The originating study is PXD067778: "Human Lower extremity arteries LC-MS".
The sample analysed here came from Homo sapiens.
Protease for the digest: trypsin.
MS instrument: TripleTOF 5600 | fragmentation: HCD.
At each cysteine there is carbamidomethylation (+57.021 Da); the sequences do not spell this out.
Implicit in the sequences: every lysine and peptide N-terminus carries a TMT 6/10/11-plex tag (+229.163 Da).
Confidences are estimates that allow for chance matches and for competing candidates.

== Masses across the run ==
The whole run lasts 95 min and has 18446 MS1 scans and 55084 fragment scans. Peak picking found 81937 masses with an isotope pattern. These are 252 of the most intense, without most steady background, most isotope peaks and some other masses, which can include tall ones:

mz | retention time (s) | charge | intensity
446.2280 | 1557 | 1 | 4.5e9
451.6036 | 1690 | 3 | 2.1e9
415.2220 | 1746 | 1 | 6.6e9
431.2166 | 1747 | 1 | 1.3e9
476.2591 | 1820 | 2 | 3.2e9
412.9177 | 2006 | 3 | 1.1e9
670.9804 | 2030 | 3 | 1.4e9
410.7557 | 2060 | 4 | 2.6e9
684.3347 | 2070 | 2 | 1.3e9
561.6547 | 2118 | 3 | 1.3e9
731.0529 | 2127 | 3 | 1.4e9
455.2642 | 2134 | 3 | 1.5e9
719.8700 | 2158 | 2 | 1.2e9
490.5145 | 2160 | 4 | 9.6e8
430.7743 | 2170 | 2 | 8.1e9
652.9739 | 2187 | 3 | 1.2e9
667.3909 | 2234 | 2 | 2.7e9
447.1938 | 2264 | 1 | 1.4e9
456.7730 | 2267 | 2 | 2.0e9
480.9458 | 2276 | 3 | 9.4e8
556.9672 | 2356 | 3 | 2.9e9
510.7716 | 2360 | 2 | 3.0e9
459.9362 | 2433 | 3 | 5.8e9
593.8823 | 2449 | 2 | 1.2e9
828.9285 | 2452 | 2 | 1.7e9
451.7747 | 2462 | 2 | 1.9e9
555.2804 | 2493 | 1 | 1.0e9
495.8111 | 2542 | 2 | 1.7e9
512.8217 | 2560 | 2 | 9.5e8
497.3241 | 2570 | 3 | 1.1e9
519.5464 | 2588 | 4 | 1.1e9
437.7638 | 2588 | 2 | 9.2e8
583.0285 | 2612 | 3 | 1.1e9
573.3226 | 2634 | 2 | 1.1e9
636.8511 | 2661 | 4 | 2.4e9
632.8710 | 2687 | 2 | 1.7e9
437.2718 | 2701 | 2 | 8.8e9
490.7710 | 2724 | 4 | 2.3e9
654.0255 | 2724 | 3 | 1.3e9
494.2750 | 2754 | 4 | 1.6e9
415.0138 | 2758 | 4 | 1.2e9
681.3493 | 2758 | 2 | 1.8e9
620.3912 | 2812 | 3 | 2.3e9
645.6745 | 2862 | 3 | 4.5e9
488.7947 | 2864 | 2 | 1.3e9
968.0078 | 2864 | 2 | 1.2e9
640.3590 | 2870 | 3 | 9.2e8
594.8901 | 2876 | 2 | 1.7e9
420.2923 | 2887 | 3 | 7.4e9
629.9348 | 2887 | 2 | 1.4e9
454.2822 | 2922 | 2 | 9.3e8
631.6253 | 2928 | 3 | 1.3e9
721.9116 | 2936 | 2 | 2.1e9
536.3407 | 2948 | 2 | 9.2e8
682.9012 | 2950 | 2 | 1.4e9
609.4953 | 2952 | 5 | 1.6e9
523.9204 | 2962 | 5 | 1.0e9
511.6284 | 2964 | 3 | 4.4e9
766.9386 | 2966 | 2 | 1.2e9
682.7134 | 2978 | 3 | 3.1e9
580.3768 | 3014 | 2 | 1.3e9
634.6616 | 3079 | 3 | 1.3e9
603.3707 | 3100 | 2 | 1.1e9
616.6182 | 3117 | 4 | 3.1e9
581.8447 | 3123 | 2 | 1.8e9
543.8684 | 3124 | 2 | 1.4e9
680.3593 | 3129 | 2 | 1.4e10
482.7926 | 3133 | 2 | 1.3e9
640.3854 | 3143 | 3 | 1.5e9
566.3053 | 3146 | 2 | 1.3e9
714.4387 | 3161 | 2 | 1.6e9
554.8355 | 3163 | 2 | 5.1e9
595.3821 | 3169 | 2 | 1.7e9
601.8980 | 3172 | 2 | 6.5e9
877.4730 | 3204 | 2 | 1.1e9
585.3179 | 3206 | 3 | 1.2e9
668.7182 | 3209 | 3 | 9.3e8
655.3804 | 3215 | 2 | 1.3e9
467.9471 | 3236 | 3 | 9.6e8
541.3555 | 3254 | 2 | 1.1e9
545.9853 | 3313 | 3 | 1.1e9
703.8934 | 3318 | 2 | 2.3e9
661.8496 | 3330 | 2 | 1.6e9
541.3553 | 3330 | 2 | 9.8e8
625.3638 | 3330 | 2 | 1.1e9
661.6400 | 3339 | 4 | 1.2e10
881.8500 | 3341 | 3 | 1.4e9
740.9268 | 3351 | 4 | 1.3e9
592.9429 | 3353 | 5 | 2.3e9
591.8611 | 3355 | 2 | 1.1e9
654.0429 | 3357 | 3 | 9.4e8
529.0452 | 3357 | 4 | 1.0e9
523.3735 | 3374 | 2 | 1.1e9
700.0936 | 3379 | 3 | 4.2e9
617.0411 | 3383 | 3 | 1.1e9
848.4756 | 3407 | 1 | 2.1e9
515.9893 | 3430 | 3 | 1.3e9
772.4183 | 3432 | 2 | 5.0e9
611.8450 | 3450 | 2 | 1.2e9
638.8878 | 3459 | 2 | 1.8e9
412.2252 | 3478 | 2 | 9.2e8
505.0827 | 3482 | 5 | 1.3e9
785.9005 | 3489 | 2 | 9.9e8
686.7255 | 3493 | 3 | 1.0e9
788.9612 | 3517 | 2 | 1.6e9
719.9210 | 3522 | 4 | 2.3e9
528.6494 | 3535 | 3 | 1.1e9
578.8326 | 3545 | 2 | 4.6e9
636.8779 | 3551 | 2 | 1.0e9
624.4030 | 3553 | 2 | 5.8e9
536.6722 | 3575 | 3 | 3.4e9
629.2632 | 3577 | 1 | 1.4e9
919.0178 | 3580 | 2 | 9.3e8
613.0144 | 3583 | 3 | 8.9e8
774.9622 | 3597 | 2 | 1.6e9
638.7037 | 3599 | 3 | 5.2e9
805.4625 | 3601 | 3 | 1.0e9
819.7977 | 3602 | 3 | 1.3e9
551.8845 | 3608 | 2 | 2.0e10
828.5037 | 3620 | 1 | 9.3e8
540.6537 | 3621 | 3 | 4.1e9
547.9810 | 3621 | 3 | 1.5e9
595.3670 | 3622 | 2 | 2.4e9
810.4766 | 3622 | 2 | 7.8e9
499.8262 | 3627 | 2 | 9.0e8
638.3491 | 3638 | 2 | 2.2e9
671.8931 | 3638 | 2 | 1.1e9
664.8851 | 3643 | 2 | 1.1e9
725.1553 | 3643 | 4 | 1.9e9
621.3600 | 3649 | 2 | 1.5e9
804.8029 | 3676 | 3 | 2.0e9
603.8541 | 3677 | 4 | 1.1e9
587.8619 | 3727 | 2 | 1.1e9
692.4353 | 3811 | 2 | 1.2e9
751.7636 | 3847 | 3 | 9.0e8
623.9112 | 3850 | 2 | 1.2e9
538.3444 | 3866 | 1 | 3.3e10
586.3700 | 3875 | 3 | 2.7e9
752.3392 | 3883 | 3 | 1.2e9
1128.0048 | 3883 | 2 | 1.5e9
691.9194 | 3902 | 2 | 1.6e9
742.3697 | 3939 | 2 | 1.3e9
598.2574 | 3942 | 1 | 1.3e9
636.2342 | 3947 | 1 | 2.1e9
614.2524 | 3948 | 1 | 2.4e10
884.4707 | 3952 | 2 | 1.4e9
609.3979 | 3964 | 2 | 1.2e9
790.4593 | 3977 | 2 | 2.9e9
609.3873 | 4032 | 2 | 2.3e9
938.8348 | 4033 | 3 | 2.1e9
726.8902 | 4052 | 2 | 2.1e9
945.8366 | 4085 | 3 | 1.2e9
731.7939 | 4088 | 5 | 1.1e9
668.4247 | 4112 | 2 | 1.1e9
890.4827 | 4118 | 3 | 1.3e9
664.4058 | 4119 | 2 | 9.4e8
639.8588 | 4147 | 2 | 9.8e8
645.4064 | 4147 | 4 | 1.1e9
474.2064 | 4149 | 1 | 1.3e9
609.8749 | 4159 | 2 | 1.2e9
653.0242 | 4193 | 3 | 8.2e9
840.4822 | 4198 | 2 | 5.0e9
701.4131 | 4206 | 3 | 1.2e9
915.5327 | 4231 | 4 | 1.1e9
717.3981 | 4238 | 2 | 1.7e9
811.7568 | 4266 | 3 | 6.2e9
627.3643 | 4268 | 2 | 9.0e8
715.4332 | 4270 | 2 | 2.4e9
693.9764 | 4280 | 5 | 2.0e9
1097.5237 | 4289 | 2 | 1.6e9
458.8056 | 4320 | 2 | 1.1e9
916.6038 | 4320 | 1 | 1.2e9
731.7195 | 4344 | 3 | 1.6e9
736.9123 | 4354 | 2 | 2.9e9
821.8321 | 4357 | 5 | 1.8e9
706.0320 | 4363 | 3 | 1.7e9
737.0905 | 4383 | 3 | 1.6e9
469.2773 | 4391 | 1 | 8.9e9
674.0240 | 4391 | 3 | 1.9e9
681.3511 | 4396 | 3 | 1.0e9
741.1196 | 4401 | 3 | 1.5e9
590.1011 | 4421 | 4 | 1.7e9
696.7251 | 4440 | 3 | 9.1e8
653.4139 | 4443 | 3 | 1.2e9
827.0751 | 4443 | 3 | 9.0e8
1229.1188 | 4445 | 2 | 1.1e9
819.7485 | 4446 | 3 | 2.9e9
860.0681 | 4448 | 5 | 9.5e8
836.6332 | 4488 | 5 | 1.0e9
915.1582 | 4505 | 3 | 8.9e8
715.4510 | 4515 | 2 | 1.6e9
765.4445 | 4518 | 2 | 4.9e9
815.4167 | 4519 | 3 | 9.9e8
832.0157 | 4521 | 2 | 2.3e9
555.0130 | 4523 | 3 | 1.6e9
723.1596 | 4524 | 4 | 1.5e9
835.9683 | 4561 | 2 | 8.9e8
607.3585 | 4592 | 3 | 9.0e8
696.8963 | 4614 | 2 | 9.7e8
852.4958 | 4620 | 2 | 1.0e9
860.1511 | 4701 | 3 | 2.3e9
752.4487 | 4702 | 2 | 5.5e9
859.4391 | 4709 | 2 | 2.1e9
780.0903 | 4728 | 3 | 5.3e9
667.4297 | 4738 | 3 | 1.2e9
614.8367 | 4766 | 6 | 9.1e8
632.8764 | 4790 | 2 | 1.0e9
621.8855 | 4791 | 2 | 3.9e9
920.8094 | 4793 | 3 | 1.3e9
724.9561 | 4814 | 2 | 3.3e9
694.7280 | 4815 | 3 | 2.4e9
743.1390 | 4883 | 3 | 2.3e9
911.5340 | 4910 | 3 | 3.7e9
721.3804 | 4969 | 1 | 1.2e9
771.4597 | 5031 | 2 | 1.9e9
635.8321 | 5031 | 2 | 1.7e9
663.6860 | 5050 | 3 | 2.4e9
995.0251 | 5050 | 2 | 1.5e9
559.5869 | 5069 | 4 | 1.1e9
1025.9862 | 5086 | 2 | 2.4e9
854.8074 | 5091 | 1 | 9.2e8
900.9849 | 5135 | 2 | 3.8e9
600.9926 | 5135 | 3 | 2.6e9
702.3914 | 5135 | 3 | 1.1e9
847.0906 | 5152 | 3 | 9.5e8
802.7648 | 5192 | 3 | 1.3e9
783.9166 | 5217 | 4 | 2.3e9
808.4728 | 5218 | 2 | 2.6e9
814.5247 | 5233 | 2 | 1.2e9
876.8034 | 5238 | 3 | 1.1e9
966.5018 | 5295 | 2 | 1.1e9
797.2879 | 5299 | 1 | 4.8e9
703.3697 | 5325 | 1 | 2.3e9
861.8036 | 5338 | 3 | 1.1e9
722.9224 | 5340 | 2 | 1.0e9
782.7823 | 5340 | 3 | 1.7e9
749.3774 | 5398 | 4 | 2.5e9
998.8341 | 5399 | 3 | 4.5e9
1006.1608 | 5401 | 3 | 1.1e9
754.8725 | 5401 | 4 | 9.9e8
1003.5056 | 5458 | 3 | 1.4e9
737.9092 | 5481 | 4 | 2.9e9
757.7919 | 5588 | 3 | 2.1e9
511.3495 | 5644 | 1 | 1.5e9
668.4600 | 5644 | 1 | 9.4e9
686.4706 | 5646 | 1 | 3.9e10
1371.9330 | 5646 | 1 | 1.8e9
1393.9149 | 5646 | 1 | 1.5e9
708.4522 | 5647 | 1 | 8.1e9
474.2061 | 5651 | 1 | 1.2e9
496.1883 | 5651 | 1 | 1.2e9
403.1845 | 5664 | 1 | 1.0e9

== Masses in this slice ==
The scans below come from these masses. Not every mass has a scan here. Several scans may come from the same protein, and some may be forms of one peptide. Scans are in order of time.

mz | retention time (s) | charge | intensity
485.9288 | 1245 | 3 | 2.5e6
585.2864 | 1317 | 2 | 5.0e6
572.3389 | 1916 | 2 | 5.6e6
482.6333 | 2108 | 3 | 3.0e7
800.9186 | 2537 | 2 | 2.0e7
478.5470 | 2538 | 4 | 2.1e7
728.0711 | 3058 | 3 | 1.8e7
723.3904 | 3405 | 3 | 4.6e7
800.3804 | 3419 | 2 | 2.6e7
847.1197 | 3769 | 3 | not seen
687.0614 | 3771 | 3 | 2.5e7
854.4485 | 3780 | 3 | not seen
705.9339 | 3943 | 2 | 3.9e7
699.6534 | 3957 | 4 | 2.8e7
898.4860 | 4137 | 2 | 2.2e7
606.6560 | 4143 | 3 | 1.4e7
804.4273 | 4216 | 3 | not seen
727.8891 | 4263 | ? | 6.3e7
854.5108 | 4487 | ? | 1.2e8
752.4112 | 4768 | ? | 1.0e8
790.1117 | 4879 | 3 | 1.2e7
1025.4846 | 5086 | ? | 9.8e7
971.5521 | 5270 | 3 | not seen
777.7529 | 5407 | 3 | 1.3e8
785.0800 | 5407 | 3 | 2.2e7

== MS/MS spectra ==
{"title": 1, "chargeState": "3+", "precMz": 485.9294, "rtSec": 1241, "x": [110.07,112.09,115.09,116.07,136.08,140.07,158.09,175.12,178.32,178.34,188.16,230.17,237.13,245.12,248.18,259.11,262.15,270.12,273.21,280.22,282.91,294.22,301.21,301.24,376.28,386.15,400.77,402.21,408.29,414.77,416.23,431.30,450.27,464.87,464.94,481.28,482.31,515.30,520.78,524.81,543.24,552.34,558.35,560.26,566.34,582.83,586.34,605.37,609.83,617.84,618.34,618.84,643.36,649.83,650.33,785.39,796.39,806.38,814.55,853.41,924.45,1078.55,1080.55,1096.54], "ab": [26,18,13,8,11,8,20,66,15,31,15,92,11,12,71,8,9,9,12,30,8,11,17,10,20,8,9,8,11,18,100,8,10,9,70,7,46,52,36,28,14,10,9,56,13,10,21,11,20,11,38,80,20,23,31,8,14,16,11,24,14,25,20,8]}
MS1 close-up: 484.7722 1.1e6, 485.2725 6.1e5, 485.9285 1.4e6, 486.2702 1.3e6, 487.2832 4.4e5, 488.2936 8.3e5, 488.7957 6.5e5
Candidate sequences:
#1 ADVAGPRPCQR (prob. 99%)
Fragment assignments: {"112.09": "imm. R-NH3", "158.09": "y(1)-NH3", "175.12": "y(1)", "230.17": "intact tag", "273.21": "a(1)", "301.21": "b(1)", "386.15": "internal PCQ", "416.23": "b(2)", "515.30": "b(3)", "520.78": "y(9)^2+", "543.24": "y(4)-NH3", "560.26": "y(4)", "586.34": "b(4)", "643.36": "b(5)", "796.39": "y(6)-NH3", "853.41": "y(7)-NH3", "924.45": "y(8)-NH3"}

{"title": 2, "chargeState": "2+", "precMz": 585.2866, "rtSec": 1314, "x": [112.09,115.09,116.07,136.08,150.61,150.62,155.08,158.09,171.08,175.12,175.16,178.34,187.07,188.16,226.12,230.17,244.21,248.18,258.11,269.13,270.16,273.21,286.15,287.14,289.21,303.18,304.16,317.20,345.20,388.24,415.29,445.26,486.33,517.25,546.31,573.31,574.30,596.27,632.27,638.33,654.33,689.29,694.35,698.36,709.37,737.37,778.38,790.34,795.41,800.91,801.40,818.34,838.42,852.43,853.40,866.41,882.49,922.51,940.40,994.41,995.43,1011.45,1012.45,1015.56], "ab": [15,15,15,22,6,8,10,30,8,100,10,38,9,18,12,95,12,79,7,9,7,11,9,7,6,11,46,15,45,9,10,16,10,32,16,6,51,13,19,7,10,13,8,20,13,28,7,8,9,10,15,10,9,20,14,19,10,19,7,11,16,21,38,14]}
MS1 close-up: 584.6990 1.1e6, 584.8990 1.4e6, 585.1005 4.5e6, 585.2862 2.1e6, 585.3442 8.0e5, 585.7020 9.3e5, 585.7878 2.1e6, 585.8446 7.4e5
Candidate sequences:
#1 SAGEYEER (prob. 99%)
Fragment assignments: {"112.09": "imm. R-NH3", "136.08": "imm. Y", "158.09": "y(1)-NH3", "175.12": "y(1)", "230.17": "intact tag", "258.11": "internal AGE", "286.15": "y(2)-H2O", "287.14": "y(2)-NH3", "289.21": "a(1)", "304.16": "y(2)", "317.20": "b(1)", "388.24": "b(2)", "445.26": "b(3)", "546.31": "a(4)", "574.30": "b(4)", "596.27": "y(4)", "709.37": "a(5)", "737.37": "b(5)", "838.42": "a(6)", "866.41": "b(6)"}

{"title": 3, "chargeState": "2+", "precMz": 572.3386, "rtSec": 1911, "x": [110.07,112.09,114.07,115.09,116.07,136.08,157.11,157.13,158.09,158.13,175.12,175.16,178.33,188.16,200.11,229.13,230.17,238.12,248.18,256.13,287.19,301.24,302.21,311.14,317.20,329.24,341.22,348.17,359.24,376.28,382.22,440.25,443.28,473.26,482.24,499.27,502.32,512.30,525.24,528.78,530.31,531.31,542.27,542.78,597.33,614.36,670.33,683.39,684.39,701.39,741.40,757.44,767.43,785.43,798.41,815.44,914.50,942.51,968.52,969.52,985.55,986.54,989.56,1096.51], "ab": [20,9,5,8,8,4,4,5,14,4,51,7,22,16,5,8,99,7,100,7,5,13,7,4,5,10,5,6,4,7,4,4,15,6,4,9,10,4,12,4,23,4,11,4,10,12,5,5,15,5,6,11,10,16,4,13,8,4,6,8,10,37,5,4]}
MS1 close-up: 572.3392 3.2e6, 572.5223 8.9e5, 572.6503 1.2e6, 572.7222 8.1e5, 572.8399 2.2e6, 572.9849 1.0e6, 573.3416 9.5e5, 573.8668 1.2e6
Candidate sequences:
#1 VNSPGTLAR (prob. 99%)
Fragment assignments: {"112.09": "imm. R-NH3", "157.11": "y(1)-H2O", "158.09": "y(1)-NH3", "175.12": "y(1)", "229.13": "y(2)-NH3", "230.17": "intact tag", "238.12": "internal PGT-H2O", "256.13": "internal PGT", "301.24": "a(1)", "329.24": "b(1)", "359.24": "y(3)", "443.28": "b(2)", "502.32": "a(3)", "530.31": "b(3)", "597.33": "y(6)-NH3", "614.36": "y(6)", "683.39": "y(7)-H2O", "684.39": "b(5)", "701.39": "y(7)", "757.44": "a(6)", "767.43": "b(6)-H2O", "785.43": "b(6)", "798.41": "y(8)-NH3", "815.44": "y(8)"}

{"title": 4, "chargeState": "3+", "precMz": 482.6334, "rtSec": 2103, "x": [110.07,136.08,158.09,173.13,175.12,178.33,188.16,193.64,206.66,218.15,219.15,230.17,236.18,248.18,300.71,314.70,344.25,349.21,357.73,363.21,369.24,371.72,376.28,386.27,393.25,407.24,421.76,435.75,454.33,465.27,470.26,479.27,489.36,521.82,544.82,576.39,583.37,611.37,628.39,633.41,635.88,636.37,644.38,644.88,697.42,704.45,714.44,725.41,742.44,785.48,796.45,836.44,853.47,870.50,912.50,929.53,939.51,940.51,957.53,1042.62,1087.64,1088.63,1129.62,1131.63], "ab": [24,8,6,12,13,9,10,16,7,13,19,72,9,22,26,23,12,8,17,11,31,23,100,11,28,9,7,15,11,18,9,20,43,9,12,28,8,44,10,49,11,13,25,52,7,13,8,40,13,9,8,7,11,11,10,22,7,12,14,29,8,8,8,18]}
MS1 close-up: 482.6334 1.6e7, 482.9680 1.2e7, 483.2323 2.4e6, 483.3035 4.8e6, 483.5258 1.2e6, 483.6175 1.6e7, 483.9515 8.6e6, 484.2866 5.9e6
Candidate sequences:
#1 RLENAGSLK (prob. 99%)
Fragment assignments: {"193.64": "b(1)^2+", "230.17": "intact tag", "314.70": "b(3)^2+", "363.21": "b(4)-NH3^2+", "371.72": "b(4)^2+", "376.28": "y(1)", "386.27": "b(1)", "407.24": "b(5)^2+", "435.75": "b(6)^2+", "470.26": "b(7)-H2O^2+", "479.27": "b(7)^2+", "489.36": "y(2)", "576.39": "y(3)", "611.37": "b(3)-NH3", "628.39": "b(3)", "633.41": "y(4)", "704.45": "y(5)", "725.41": "b(4)-NH3", "742.44": "b(4)", "796.45": "b(5)-NH3", "853.47": "b(6)-NH3", "870.50": "b(6)", "929.53": "y(7)-H2O", "939.51": "b(7)-H2O", "940.51": "b(7)-NH3", "957.53": "b(7)", "1042.62": "y(8)-H2O"}

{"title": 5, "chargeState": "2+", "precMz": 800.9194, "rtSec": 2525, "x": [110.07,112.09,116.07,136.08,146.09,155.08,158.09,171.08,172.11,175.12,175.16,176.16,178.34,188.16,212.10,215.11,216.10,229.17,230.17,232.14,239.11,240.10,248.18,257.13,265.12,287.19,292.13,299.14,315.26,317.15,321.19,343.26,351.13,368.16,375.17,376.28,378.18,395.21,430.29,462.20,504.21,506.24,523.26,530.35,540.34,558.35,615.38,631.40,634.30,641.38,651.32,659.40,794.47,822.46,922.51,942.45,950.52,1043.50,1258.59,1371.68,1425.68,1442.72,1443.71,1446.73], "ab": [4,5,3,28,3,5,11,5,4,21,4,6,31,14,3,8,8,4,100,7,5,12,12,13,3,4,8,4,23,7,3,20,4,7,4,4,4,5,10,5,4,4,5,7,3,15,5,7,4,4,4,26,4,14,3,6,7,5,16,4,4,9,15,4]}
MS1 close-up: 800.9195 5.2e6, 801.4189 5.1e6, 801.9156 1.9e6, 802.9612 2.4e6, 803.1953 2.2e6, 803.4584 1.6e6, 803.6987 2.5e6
Candidate sequences:
#1 ISQTYQQQYGR (prob. 99%)
Fragment assignments: {"112.09": "imm. R-NH3", "136.08": "imm. Y", "158.09": "y(1)-NH3", "175.12": "y(1)", "215.11": "y(2)-NH3", "216.10": "internal SQ", "230.17": "intact tag", "232.14": "y(2)", "257.13": "internal QQ", "265.12": "internal TY", "292.13": "internal YQ", "299.14": "internal SQT-H2O", "315.26": "a(1)", "317.15": "internal SQT", "343.26": "b(1)", "378.18": "y(3)-NH3", "395.21": "y(3)", "430.29": "b(2)", "506.24": "y(4)-NH3", "523.26": "y(4)", "530.35": "a(3)", "540.34": "b(3)-H2O", "558.35": "b(3)", "631.40": "a(4)", "634.30": "y(5)-NH3", "641.38": "b(4)-H2O", "651.32": "y(5)", "659.40": "b(4)", "794.47": "a(5)", "822.46": "b(5)", "942.45": "y(7)", "950.52": "b(6)", "1043.50": "y(8)", "1258.59": "y(10)"}

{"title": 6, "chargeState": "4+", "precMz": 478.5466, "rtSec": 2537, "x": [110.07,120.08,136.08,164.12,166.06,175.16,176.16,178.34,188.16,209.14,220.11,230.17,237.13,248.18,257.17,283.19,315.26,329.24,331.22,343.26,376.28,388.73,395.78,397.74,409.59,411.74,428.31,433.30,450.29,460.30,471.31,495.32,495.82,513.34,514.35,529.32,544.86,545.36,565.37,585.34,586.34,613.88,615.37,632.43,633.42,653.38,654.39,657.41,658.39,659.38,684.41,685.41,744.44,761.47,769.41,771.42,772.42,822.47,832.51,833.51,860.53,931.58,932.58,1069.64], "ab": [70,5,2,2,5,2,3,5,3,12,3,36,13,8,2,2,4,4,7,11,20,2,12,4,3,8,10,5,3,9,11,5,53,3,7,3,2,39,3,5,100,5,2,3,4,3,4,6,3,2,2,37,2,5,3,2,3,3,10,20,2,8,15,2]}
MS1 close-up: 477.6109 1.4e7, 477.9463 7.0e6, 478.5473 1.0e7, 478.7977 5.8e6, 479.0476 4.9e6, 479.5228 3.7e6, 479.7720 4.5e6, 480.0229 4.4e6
Candidate sequences:
#1 LQDVHVAEGKK (prob. 98%)
Fragment assignments: {"110.07": "imm. H", "209.14": "internal VH-CO", "230.17": "intact tag", "237.13": "internal VH", "315.26": "a(1)", "343.26": "b(1)", "376.28": "y(1)", "395.78": "y(3)^2+", "409.59": "y(7)^3+", "411.74": "b(5)^2+", "460.30": "y(4)^2+", "471.31": "b(2)", "495.82": "y(5)^2+", "545.36": "y(6)^2+", "586.34": "b(3)", "613.88": "y(7)^2+", "615.37": "internal AEGK", "685.41": "b(4)", "822.47": "b(5)"}

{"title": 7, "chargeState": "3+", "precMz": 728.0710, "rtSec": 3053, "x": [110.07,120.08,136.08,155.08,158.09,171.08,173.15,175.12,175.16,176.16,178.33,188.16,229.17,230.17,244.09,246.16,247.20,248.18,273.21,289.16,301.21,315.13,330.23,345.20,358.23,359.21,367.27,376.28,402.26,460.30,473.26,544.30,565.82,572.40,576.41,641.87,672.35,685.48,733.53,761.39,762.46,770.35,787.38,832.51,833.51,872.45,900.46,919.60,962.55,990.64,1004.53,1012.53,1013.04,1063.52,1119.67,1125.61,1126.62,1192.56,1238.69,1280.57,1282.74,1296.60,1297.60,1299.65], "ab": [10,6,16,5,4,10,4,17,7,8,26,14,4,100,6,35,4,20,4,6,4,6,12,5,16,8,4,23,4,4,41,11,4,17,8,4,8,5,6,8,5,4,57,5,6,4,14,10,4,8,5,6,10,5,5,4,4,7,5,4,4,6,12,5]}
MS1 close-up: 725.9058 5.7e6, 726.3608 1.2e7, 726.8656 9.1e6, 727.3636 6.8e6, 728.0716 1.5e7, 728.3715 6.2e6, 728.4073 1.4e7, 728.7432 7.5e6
Candidate sequences:
#1 QDAQDLYEAGEKK (prob. 99%)
Fragment assignments: {"136.08": "imm. Y", "230.17": "intact tag", "315.13": "internal DAQ", "330.23": "a(1)", "358.23": "b(1)", "367.27": "y(2)^2+", "376.28": "y(1)", "460.30": "y(4)^2+", "473.26": "b(2)", "544.30": "b(3)", "641.87": "y(7)^2+", "672.35": "b(4)", "733.53": "y(2)", "770.35": "b(5)-NH3", "787.38": "b(5)", "900.46": "b(6)", "919.60": "y(4)", "990.64": "y(5)", "1063.52": "b(7)", "1119.67": "y(6)", "1192.56": "b(8)", "1282.74": "y(7)"}

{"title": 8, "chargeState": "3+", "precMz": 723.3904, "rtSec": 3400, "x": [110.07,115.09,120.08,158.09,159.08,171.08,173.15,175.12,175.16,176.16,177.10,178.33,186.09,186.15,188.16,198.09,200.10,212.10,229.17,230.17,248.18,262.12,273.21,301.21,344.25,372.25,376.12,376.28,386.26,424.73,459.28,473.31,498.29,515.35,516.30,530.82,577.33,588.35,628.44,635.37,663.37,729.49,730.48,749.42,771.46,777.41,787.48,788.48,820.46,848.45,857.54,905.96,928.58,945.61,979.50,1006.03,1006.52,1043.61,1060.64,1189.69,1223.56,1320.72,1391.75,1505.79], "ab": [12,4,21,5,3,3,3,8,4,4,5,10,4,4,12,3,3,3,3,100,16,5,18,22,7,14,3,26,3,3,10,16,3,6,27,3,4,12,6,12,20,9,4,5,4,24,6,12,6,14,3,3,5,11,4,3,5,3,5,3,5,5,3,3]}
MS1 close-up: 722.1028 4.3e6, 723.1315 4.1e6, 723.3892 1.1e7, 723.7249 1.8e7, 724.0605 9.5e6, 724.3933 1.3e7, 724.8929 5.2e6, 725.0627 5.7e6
Candidate sequences:
#1 AASGFNAMEDAQTLRK (prob. 99%)
Fragment assignments: {"120.08": "imm. F", "158.09": "internal NA-CO", "159.08": "internal AS", "186.09": "internal NA", "200.10": "internal AQ", "230.17": "intact tag", "262.12": "internal FN", "273.21": "a(1)", "301.21": "b(1)", "344.25": "a(2)", "372.25": "b(2)", "376.12": "internal MED", "376.28": "y(1)", "459.28": "b(3)", "473.31": "y(6)^2+", "498.29": "b(4)-H2O", "515.35": "y(2)-NH3", "516.30": "b(4)", "530.82": "y(7)^2+", "628.44": "y(3)-NH3", "635.37": "a(5)", "663.37": "b(5)", "729.49": "y(4)-NH3", "749.42": "a(6)", "777.41": "b(6)", "820.46": "a(7)", "848.45": "b(7)", "857.54": "y(5)-NH3", "928.58": "y(6)-NH3", "945.61": "y(6)", "979.50": "b(8)", "1043.61": "y(7)-NH3", "1060.64": "y(7)", "1189.69": "y(8)", "1223.56": "b(10)", "1320.72": "y(9)", "1391.75": "y(10)", "1505.79": "y(11)"}

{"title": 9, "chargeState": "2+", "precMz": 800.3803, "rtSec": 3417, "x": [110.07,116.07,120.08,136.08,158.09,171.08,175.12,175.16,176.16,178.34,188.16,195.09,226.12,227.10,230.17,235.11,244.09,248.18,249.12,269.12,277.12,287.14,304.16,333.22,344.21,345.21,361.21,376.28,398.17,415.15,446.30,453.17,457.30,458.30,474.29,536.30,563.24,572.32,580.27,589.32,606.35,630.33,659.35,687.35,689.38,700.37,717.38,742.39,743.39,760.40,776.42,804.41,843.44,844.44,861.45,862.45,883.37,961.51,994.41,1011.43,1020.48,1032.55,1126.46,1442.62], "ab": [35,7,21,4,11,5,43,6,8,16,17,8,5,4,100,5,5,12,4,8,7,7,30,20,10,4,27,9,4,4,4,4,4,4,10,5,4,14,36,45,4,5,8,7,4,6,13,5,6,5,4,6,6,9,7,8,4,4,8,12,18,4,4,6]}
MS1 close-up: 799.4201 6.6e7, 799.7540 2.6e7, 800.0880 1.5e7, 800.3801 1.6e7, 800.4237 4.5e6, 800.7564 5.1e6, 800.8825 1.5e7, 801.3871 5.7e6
Candidate sequences:
#1 MLDQSTDFEER (prob. 99%)
Fragment assignments: {"120.08": "imm. F", "158.09": "y(1)-NH3", "175.12": "y(1)", "230.17": "intact tag", "244.09": "internal DQ", "249.12": "internal FE-CO", "277.12": "internal FE", "287.14": "y(2)-NH3", "304.16": "y(2)", "333.22": "a(1)", "361.21": "b(1)", "446.30": "a(2)", "474.29": "b(2)", "563.24": "y(4)-NH3", "580.27": "y(4)", "589.32": "b(3)", "689.38": "a(4)", "717.38": "b(4)", "776.42": "a(5)", "804.41": "b(5)", "883.37": "y(7)", "994.41": "y(8)-NH3", "1011.43": "y(8)", "1020.48": "b(7)", "1126.46": "y(9)"}

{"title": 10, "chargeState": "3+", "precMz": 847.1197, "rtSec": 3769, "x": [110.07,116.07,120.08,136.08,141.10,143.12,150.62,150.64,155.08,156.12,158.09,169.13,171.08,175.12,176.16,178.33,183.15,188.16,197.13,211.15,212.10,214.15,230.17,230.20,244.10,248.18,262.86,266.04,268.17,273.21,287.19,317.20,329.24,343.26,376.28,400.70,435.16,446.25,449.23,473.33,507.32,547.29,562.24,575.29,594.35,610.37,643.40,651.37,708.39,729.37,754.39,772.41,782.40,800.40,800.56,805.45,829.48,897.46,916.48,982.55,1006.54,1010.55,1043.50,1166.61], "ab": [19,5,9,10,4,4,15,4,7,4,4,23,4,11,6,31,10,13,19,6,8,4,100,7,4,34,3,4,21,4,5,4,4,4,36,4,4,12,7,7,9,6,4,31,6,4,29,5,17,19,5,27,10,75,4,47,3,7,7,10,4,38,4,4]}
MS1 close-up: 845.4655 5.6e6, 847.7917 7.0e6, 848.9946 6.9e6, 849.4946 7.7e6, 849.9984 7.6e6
Candidate sequences:
#1 SEEPGAPLPVAVGTAEPGGSMK (prob. 99%)
Fragment assignments: {"212.10": "internal PGG", "230.17": "intact tag", "268.17": "internal PVA", "317.20": "b(1)", "376.28": "y(1)", "446.25": "b(2)", "507.32": "y(2)", "547.29": "a(3)", "575.29": "b(3)", "594.35": "y(3)", "651.37": "y(4)", "708.39": "y(5)", "729.37": "b(5)", "772.41": "a(6)", "782.40": "b(6)-H2O", "800.40": "b(6)", "805.45": "y(6)", "897.46": "b(7)", "916.48": "y(7)-H2O", "982.55": "a(8)", "1010.55": "b(8)"}

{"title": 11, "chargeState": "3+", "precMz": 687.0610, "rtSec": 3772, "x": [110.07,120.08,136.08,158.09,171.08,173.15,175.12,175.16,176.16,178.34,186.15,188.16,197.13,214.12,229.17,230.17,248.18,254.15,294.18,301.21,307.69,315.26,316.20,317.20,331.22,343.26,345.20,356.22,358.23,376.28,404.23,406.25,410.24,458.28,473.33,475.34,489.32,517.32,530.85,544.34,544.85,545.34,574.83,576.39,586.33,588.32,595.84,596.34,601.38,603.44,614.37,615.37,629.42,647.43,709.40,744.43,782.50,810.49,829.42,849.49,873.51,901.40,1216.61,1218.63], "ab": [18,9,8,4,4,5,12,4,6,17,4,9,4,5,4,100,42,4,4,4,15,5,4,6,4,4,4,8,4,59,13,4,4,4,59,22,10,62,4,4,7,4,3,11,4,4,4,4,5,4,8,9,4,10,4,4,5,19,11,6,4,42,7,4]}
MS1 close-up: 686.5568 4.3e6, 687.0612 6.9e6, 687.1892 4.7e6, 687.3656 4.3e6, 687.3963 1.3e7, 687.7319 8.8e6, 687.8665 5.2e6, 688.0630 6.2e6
Candidate sequences:
#1 SSLPPVLGTESDATVK (prob. 99%)
Fragment assignments: {"230.17": "intact tag", "294.18": "internal PPV", "317.20": "b(1)", "376.28": "y(1)", "404.23": "b(2)", "475.34": "y(2)", "489.32": "a(3)", "517.32": "b(3)", "576.39": "y(3)", "614.37": "b(4)", "629.42": "y(4)-H2O", "647.43": "y(4)", "782.50": "a(6)", "810.49": "b(6)", "849.49": "y(6)"}

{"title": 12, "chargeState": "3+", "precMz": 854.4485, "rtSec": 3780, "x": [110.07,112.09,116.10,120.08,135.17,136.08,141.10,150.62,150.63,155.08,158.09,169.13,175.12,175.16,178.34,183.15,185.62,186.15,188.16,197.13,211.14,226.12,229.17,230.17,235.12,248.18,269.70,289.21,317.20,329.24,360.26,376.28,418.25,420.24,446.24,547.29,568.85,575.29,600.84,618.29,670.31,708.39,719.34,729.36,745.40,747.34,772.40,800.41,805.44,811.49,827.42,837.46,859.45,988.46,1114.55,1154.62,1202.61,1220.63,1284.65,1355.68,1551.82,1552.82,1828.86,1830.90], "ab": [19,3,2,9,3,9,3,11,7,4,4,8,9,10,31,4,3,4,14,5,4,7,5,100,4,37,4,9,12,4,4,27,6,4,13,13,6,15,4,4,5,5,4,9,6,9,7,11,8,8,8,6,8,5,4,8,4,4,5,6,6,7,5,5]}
Against scan 10, the neutral mass is about 21.99 Da heavier. Shared peaks include scan 10's b(1), b(2), b(3), b(5), b(6), y(1), y(5) and y(6).
Candidate sequences:
#1 SEEPGAPLPVAVGTAEPGGSMK with a sodium ion in place of a proton (+21.982 Da); the site is not settled (prob. 90%)
Fragment assignments: {"226.12": "internal PGA", "230.17": "intact tag", "289.21": "a(1)", "317.20": "b(1)", "376.28": "y(1)", "418.25": "a(2)", "446.24": "b(2)", "547.29": "a(3)", "575.29": "b(3)", "708.39": "y(5)", "729.36": "b(5)", "772.40": "a(6)", "800.41": "b(6)", "805.44": "y(6)", "1114.55": "y(21)-NH3^2+", "1284.65": "y(11)", "1355.68": "y(12)", "1551.82": "y(14)", "1552.82": "y(14) iso1"}

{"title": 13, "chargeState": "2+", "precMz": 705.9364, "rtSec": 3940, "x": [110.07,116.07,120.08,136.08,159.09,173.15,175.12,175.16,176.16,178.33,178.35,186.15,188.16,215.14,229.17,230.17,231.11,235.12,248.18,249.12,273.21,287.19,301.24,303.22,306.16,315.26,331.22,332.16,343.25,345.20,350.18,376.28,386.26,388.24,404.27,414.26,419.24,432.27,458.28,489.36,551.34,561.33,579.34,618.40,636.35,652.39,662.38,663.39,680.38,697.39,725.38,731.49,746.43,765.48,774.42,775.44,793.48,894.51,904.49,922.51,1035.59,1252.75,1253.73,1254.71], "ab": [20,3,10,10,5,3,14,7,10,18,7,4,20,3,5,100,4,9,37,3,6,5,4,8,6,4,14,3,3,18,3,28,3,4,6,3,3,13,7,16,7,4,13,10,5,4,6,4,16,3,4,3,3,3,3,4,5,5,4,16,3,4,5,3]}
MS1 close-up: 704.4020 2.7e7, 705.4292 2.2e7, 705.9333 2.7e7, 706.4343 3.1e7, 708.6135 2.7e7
Candidate sequences:
#1 TTFTIEIK (prob. 99%)
Fragment assignments: {"120.08": "imm. F", "230.17": "intact tag", "303.22": "a(1)", "331.22": "b(1)", "376.28": "y(1)", "404.27": "a(2)", "414.26": "b(2)-H2O", "432.27": "b(2)", "489.36": "y(2)", "551.34": "a(3)", "561.33": "b(3)-H2O", "579.34": "b(3)", "618.40": "y(3)", "652.39": "a(4)", "662.38": "b(4)-H2O", "680.38": "b(4)", "731.49": "y(4)", "894.51": "a(6)", "904.49": "b(6)-H2O", "922.51": "b(6)", "1035.59": "b(7)"}

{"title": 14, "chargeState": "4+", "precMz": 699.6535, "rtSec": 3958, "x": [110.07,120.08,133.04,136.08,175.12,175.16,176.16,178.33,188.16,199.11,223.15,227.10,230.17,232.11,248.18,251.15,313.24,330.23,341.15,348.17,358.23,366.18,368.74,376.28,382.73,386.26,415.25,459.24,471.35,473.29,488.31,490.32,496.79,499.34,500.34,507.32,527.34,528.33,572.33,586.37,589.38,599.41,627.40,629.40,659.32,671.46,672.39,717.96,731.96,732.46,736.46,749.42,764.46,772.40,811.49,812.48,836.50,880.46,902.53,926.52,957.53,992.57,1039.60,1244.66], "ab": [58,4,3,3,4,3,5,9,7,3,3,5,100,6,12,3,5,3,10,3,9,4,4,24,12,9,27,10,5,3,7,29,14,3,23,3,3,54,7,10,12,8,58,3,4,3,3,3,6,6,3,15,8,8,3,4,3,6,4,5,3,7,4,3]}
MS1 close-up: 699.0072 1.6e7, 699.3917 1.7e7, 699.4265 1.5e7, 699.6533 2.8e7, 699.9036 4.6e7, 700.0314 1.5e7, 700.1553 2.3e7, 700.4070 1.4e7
Candidate sequences:
#1 QGIVHLDLKPENIMCVNK (prob. 99%)
Fragment assignments: {"110.07": "imm. H", "133.04": "imm. C(cam)", "199.11": "internal PE-CO", "223.15": "internal HL-CO", "227.10": "internal PE", "230.17": "intact tag", "251.15": "internal HL", "330.23": "a(1)", "341.15": "internal PEN", "358.23": "b(1)", "366.18": "internal HLD", "376.28": "y(1)", "382.73": "b(5)^2+", "415.25": "b(2)", "471.35": "internal LK", "473.29": "y(2)-NH3", "488.31": "b(9)^3+", "490.32": "y(2)", "496.79": "b(7)^2+", "500.34": "a(3)", "528.33": "b(3)", "586.37": "internal DLK", "589.38": "y(3)", "599.41": "a(4)", "627.40": "b(4)", "731.96": "b(9)^2+", "736.46": "a(5)", "749.42": "y(4)", "764.46": "b(5)", "836.50": "b(11)-NH3^2+", "880.46": "y(5)", "992.57": "b(7)"}

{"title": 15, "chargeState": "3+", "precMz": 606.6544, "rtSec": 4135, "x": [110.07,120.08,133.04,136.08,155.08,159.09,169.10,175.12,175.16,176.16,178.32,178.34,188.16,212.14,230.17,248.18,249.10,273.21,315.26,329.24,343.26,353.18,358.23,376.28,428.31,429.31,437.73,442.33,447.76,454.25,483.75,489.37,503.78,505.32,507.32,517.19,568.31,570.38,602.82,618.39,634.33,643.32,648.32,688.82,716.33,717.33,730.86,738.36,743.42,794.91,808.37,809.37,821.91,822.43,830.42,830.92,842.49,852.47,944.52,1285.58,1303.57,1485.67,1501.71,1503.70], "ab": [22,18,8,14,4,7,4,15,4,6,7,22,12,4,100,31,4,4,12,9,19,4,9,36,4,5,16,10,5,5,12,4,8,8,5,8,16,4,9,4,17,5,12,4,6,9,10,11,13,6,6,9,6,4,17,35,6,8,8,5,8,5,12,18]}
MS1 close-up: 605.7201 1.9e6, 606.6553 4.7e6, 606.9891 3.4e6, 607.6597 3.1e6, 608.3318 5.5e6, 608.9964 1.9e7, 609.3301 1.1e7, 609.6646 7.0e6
Candidate sequences:
#1 LVQCVDAFEEK with a sodium ion in place of a proton (+21.982 Da); the site is not settled (prob. 90%)
Fragment assignments: {"120.08": "imm. F", "133.04": "imm. C(cam)", "230.17": "intact tag", "315.26": "a(1)", "343.26": "b(1)", "376.28": "y(1)", "437.73": "y(5)^2+", "442.33": "b(2)", "505.32": "y(2)", "570.38": "b(3)", "688.82": "y(9)^2+", "738.36": "y(10)^2+", "944.52": "b(6)"}

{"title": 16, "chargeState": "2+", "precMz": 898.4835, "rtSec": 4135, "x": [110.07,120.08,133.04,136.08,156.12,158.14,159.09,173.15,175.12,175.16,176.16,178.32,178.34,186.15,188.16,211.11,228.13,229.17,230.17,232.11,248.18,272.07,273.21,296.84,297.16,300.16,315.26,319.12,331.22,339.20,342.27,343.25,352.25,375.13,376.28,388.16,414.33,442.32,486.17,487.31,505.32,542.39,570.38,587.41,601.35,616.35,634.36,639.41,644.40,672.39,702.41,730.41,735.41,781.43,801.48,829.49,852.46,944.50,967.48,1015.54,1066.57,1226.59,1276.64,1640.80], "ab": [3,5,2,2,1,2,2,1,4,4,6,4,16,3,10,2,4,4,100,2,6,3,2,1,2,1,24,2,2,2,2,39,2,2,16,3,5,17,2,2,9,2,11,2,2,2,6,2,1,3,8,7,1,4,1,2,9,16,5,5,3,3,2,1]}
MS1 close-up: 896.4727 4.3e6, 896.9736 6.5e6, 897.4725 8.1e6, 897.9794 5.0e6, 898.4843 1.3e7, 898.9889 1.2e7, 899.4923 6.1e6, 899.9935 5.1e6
Compared with scan 15, this peptide measures about 21.99 Da lighter. Shared peaks include scan 15's b(1), b(2), b(3), b(6), y(1) and y(2).
Candidate sequences:
#1 LVQCVDAFEEK (prob. 90%)
Fragment assignments: {"120.08": "imm. F", "133.04": "imm. C(cam)", "228.13": "internal VQ", "230.17": "intact tag", "315.26": "a(1)", "343.25": "b(1)", "375.13": "internal CVD", "376.28": "y(1)", "388.16": "internal VQC", "414.33": "a(2)", "442.32": "b(2)", "487.31": "y(2)-H2O", "505.32": "y(2)", "542.39": "a(3)", "570.38": "b(3)", "616.35": "y(3)-H2O", "634.36": "y(3)", "702.41": "a(4)", "730.41": "b(4)", "781.43": "y(4)", "801.48": "a(5)", "829.49": "b(5)", "852.46": "y(5)", "944.50": "b(6)", "967.48": "y(6)", "1015.54": "b(7)", "1066.57": "y(7)", "1226.59": "y(8)"}

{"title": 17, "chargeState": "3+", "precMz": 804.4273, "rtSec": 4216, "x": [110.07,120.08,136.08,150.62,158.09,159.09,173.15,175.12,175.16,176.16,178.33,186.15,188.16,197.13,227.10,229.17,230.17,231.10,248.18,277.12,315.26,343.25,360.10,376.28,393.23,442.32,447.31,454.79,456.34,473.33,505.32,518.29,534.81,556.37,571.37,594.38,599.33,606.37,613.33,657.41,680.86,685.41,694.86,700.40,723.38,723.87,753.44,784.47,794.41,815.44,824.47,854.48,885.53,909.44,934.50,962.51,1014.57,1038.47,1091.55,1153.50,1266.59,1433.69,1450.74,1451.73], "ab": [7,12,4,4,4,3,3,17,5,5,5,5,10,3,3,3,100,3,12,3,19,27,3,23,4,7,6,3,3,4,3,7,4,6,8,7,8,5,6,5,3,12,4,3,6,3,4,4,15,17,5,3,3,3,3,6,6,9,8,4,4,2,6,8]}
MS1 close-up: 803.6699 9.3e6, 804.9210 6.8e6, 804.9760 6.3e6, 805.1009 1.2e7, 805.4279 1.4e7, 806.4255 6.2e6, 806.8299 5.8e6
Candidate sequences:
#1 LGSLFERIIDEDFELTER (prob. 90%)
Fragment assignments: {"120.08": "imm. F", "158.09": "y(1)-NH3", "175.12": "y(1)", "230.17": "intact tag", "315.26": "a(1)", "343.25": "b(1)", "360.10": "internal DED", "518.29": "y(4)", "794.41": "y(6)", "909.44": "y(7)", "1038.47": "y(8)", "1153.50": "y(9)", "1266.59": "y(10)"}

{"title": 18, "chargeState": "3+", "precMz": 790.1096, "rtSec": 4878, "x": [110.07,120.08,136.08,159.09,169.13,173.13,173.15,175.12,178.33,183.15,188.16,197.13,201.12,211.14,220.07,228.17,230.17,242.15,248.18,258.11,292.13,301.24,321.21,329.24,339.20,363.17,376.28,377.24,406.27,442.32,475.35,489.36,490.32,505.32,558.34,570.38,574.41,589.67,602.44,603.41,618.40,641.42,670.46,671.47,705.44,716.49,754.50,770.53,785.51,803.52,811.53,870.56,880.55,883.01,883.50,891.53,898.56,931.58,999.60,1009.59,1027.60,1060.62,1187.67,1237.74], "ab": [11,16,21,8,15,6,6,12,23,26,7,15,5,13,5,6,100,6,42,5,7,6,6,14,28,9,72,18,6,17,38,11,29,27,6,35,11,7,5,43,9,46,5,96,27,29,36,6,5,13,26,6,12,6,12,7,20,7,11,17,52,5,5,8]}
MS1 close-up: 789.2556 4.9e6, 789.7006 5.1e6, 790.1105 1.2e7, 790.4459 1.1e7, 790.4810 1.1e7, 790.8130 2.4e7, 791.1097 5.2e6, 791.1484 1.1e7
Candidate sequences:
#1 FIILSQEGSLCSVSIEK (prob. 99%)
Fragment assignments: {"120.08": "imm. F", "230.17": "intact tag", "376.28": "y(1)", "377.24": "b(1)", "490.32": "b(2)", "505.32": "y(2)", "603.41": "b(3)", "618.40": "y(3)", "705.44": "y(4)", "716.49": "b(4)", "785.51": "b(5)-H2O", "803.52": "b(5)", "891.53": "y(6)", "931.58": "b(6)", "1060.62": "b(7)"}
Probable co-eluting peptide: VLQALGSEPIQYAVPVVK, charge 3, m/z 790.48; its peaks: b(2) 442.32, y(2) 475.35, b(3) 570.38, y(3) 574.41, b(4) 641.42, y(4) 671.47, b(5) 754.50, y(5) 770.53, b(6) 811.53, b(7) 898.56, b(8) 1027.60, b(10) 1237.74

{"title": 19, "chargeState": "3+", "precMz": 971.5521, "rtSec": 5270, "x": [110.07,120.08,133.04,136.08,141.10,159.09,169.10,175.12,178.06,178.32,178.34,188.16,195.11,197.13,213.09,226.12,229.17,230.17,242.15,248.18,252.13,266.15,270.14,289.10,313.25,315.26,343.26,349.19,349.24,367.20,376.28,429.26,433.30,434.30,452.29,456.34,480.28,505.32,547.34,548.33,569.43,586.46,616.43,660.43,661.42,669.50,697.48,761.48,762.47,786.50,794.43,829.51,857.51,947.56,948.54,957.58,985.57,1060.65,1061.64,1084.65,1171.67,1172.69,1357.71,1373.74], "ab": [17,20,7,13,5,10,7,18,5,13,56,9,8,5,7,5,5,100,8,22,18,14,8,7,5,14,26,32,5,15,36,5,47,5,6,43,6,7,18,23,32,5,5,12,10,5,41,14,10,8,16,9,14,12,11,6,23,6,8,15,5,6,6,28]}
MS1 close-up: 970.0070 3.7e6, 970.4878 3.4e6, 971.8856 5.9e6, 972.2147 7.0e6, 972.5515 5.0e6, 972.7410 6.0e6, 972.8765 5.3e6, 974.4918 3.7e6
Candidate sequences:
#1 LLLQCQVSSDPPATIIWTLNGK (prob. 99%)
Fragment assignments: {"133.04": "imm. C(cam)", "141.10": "internal PA-CO", "159.09": "imm. W", "169.10": "internal PA", "195.11": "internal PP", "213.09": "internal DP", "230.17": "intact tag", "242.15": "internal LQ", "252.13": "internal PAT-H2O", "266.15": "internal PPA", "270.14": "internal PAT", "289.10": "internal QC", "315.26": "a(1)", "343.26": "b(1)", "367.20": "internal PPAT", "376.28": "y(1)", "433.30": "y(2)", "456.34": "b(2)", "480.28": "internal PPATI", "547.34": "y(3)", "569.43": "b(3)", "660.43": "y(4)", "697.48": "b(4)", "761.48": "y(5)", "857.51": "b(5)", "947.56": "y(6)", "957.58": "a(6)", "985.57": "b(6)", "1060.65": "y(7)", "1061.64": "y(7) iso1", "1084.65": "b(7)", "1171.67": "b(8)", "1373.74": "b(10)"}

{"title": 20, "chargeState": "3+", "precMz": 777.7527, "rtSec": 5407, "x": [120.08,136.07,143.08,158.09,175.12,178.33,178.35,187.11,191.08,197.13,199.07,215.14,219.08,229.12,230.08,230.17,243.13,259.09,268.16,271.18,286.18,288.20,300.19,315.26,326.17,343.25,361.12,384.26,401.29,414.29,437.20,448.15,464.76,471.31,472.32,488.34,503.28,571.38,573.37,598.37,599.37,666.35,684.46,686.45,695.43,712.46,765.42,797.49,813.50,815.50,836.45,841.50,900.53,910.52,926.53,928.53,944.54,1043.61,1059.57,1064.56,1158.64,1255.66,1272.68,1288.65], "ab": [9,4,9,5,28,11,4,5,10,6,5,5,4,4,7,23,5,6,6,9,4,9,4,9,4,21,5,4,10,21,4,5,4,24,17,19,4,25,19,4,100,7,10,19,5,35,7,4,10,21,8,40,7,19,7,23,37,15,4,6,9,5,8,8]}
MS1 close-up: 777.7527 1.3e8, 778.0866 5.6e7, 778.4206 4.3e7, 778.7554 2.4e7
Candidate sequences:
#1 LAGQLESMNDVEELTALLR (prob. 99%)
Fragment assignments: {"158.09": "y(1)-NH3", "175.12": "y(1)", "191.08": "internal SM-CO", "197.13": "internal LT-H2O", "215.14": "internal LT", "219.08": "internal SM", "229.12": "internal VE", "230.08": "internal ND", "230.17": "intact tag", "243.13": "internal LE", "259.09": "internal EE", "268.16": "internal LTA-H2O", "271.18": "y(2)-NH3", "286.18": "internal LTA", "288.20": "y(2)", "315.26": "a(1)", "343.25": "b(1)", "361.12": "internal MND", "384.26": "y(3)-NH3", "401.29": "y(3)", "414.29": "b(2)", "448.15": "internal SMND", "471.31": "b(3)", "472.32": "y(4)", "571.38": "a(4)", "573.37": "y(5)", "599.37": "b(4)", "684.46": "a(5)", "686.45": "y(6)", "695.43": "b(5)-NH3", "712.46": "b(5)", "797.49": "y(7)-H2O", "813.50": "a(6)", "815.50": "y(7)", "841.50": "b(6)", "900.53": "a(7)", "910.52": "b(7)-H2O", "926.53": "y(8)-H2O", "928.53": "b(7)", "944.54": "y(8)", "1043.61": "y(9)", "1059.57": "b(8)", "1158.64": "y(10)", "1255.66": "y(11)-NH3", "1272.68": "y(11)", "1288.65": "b(10)"}

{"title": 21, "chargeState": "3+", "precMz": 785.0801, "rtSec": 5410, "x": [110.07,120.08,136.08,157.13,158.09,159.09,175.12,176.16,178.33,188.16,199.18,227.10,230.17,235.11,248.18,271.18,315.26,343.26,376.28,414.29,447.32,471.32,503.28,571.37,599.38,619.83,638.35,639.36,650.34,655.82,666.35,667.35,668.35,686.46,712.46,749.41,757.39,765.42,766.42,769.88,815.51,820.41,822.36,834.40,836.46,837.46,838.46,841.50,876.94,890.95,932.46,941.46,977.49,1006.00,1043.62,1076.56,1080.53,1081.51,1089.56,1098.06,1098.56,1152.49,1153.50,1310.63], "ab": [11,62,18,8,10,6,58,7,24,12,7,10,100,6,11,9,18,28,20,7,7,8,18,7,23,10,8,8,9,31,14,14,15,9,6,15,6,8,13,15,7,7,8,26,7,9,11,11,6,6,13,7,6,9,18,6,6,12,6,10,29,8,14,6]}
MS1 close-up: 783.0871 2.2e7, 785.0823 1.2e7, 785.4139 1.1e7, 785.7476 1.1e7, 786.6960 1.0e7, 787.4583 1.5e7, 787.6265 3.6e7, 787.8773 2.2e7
Relative to scan 20, the neutral mass is about 21.98 Da heavier. The peaks in common include that scan's b(3), b(4), b(5), b(6), y(1), y(6), y(7) and y(9). Moved by the same mass: that scan's b(10) to 1310.63.
Candidate sequences:
#1 LAGQLESMNDVEELTALLR with a sodium ion in place of a proton (+21.982 Da); the site is not settled (prob. 90%)
Fragment assignments: {"158.09": "y(1)-NH3", "175.12": "y(1)", "230.17": "intact tag", "271.18": "y(2)-NH3", "315.26": "a(1)", "343.26": "b(1)", "414.29": "b(2)", "471.32": "b(3)", "599.38": "b(4)", "686.46": "y(6)", "712.46": "b(5)", "815.51": "y(7)", "841.50": "b(6)", "1006.00": "y(18)^2+", "1043.62": "y(9)", "1310.63": "b(10)"}

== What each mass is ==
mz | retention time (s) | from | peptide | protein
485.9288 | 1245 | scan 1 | ADVAGPRPCQR | SMTN
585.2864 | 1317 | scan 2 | SAGEYEER | SMTN
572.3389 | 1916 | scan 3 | VNSPGTLAR | SMTN
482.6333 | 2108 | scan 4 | RLENAGSLK | MYLK
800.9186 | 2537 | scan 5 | ISQTYQQQYGR | ANXA4
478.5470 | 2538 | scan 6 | LQDVHVAEGKK | MYLK
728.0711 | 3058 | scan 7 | QDAQDLYEAGEKK | ANXA4
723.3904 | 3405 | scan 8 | AASGFNAMEDAQTLRK | ANXA4
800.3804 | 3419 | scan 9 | MLDQSTDFEER | SMTN
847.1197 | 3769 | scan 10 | SEEPGAPLPVAVGTAEPGGSMK | SMTN
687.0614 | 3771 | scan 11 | SSLPPVLGTESDATVK | MYLK
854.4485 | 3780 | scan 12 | SEEPGAPLPVAVGTAEPGGSMK and a sodium ion in place of a proton (+21.982 Da), position not fixed by the fragments | SMTN
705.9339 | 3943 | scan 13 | TTFTIEIK | SMTN
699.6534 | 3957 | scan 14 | QGIVHLDLKPENIMCVNK | MYLK
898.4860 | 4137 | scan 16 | LVQCVDAFEEK | MYLK
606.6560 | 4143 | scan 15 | LVQCVDAFEEK, carrying a sodium ion in place of a proton (+21.982 Da) at an undetermined site | MYLK
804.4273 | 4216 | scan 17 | LGSLFERIIDEDFELTER | a variant or close relative of MYLK
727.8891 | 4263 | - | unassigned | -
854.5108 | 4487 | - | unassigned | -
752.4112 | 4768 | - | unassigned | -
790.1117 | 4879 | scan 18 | FIILSQEGSLCSVSIEK | MYLK
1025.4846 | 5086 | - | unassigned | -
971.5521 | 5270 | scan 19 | LLLQCQVSSDPPATIIWTLNGK | MYLK
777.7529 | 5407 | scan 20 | LAGQLESMNDVEELTALLR | SMTN
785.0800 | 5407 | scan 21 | LAGQLESMNDVEELTALLR with a sodium ion in place of a proton (+21.982 Da) (unlocalised) | SMTN

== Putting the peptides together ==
- Scans 1, 2, 3, 9, 10, 12, 13, 20 and 21: 7 peptides of Smoothelin (SMTN, P53814). These scans cover residues 82-108, 288-298, 437-466, 512-520 and 595-605 of its 917 residues.
- Scans 4, 6, 11, 14, 15, 16, 17, 18 and 19: 8 peptides of Myosin light chain kinase, smooth muscle (MYLK, Q15746) or of its close relatives.
- Scans 5, 7 and 8: 3 peptides of Annexin A4 (ANXA4, P09525). These scans cover residues 10-25, 124-134 and 173-185 of its 319 residues.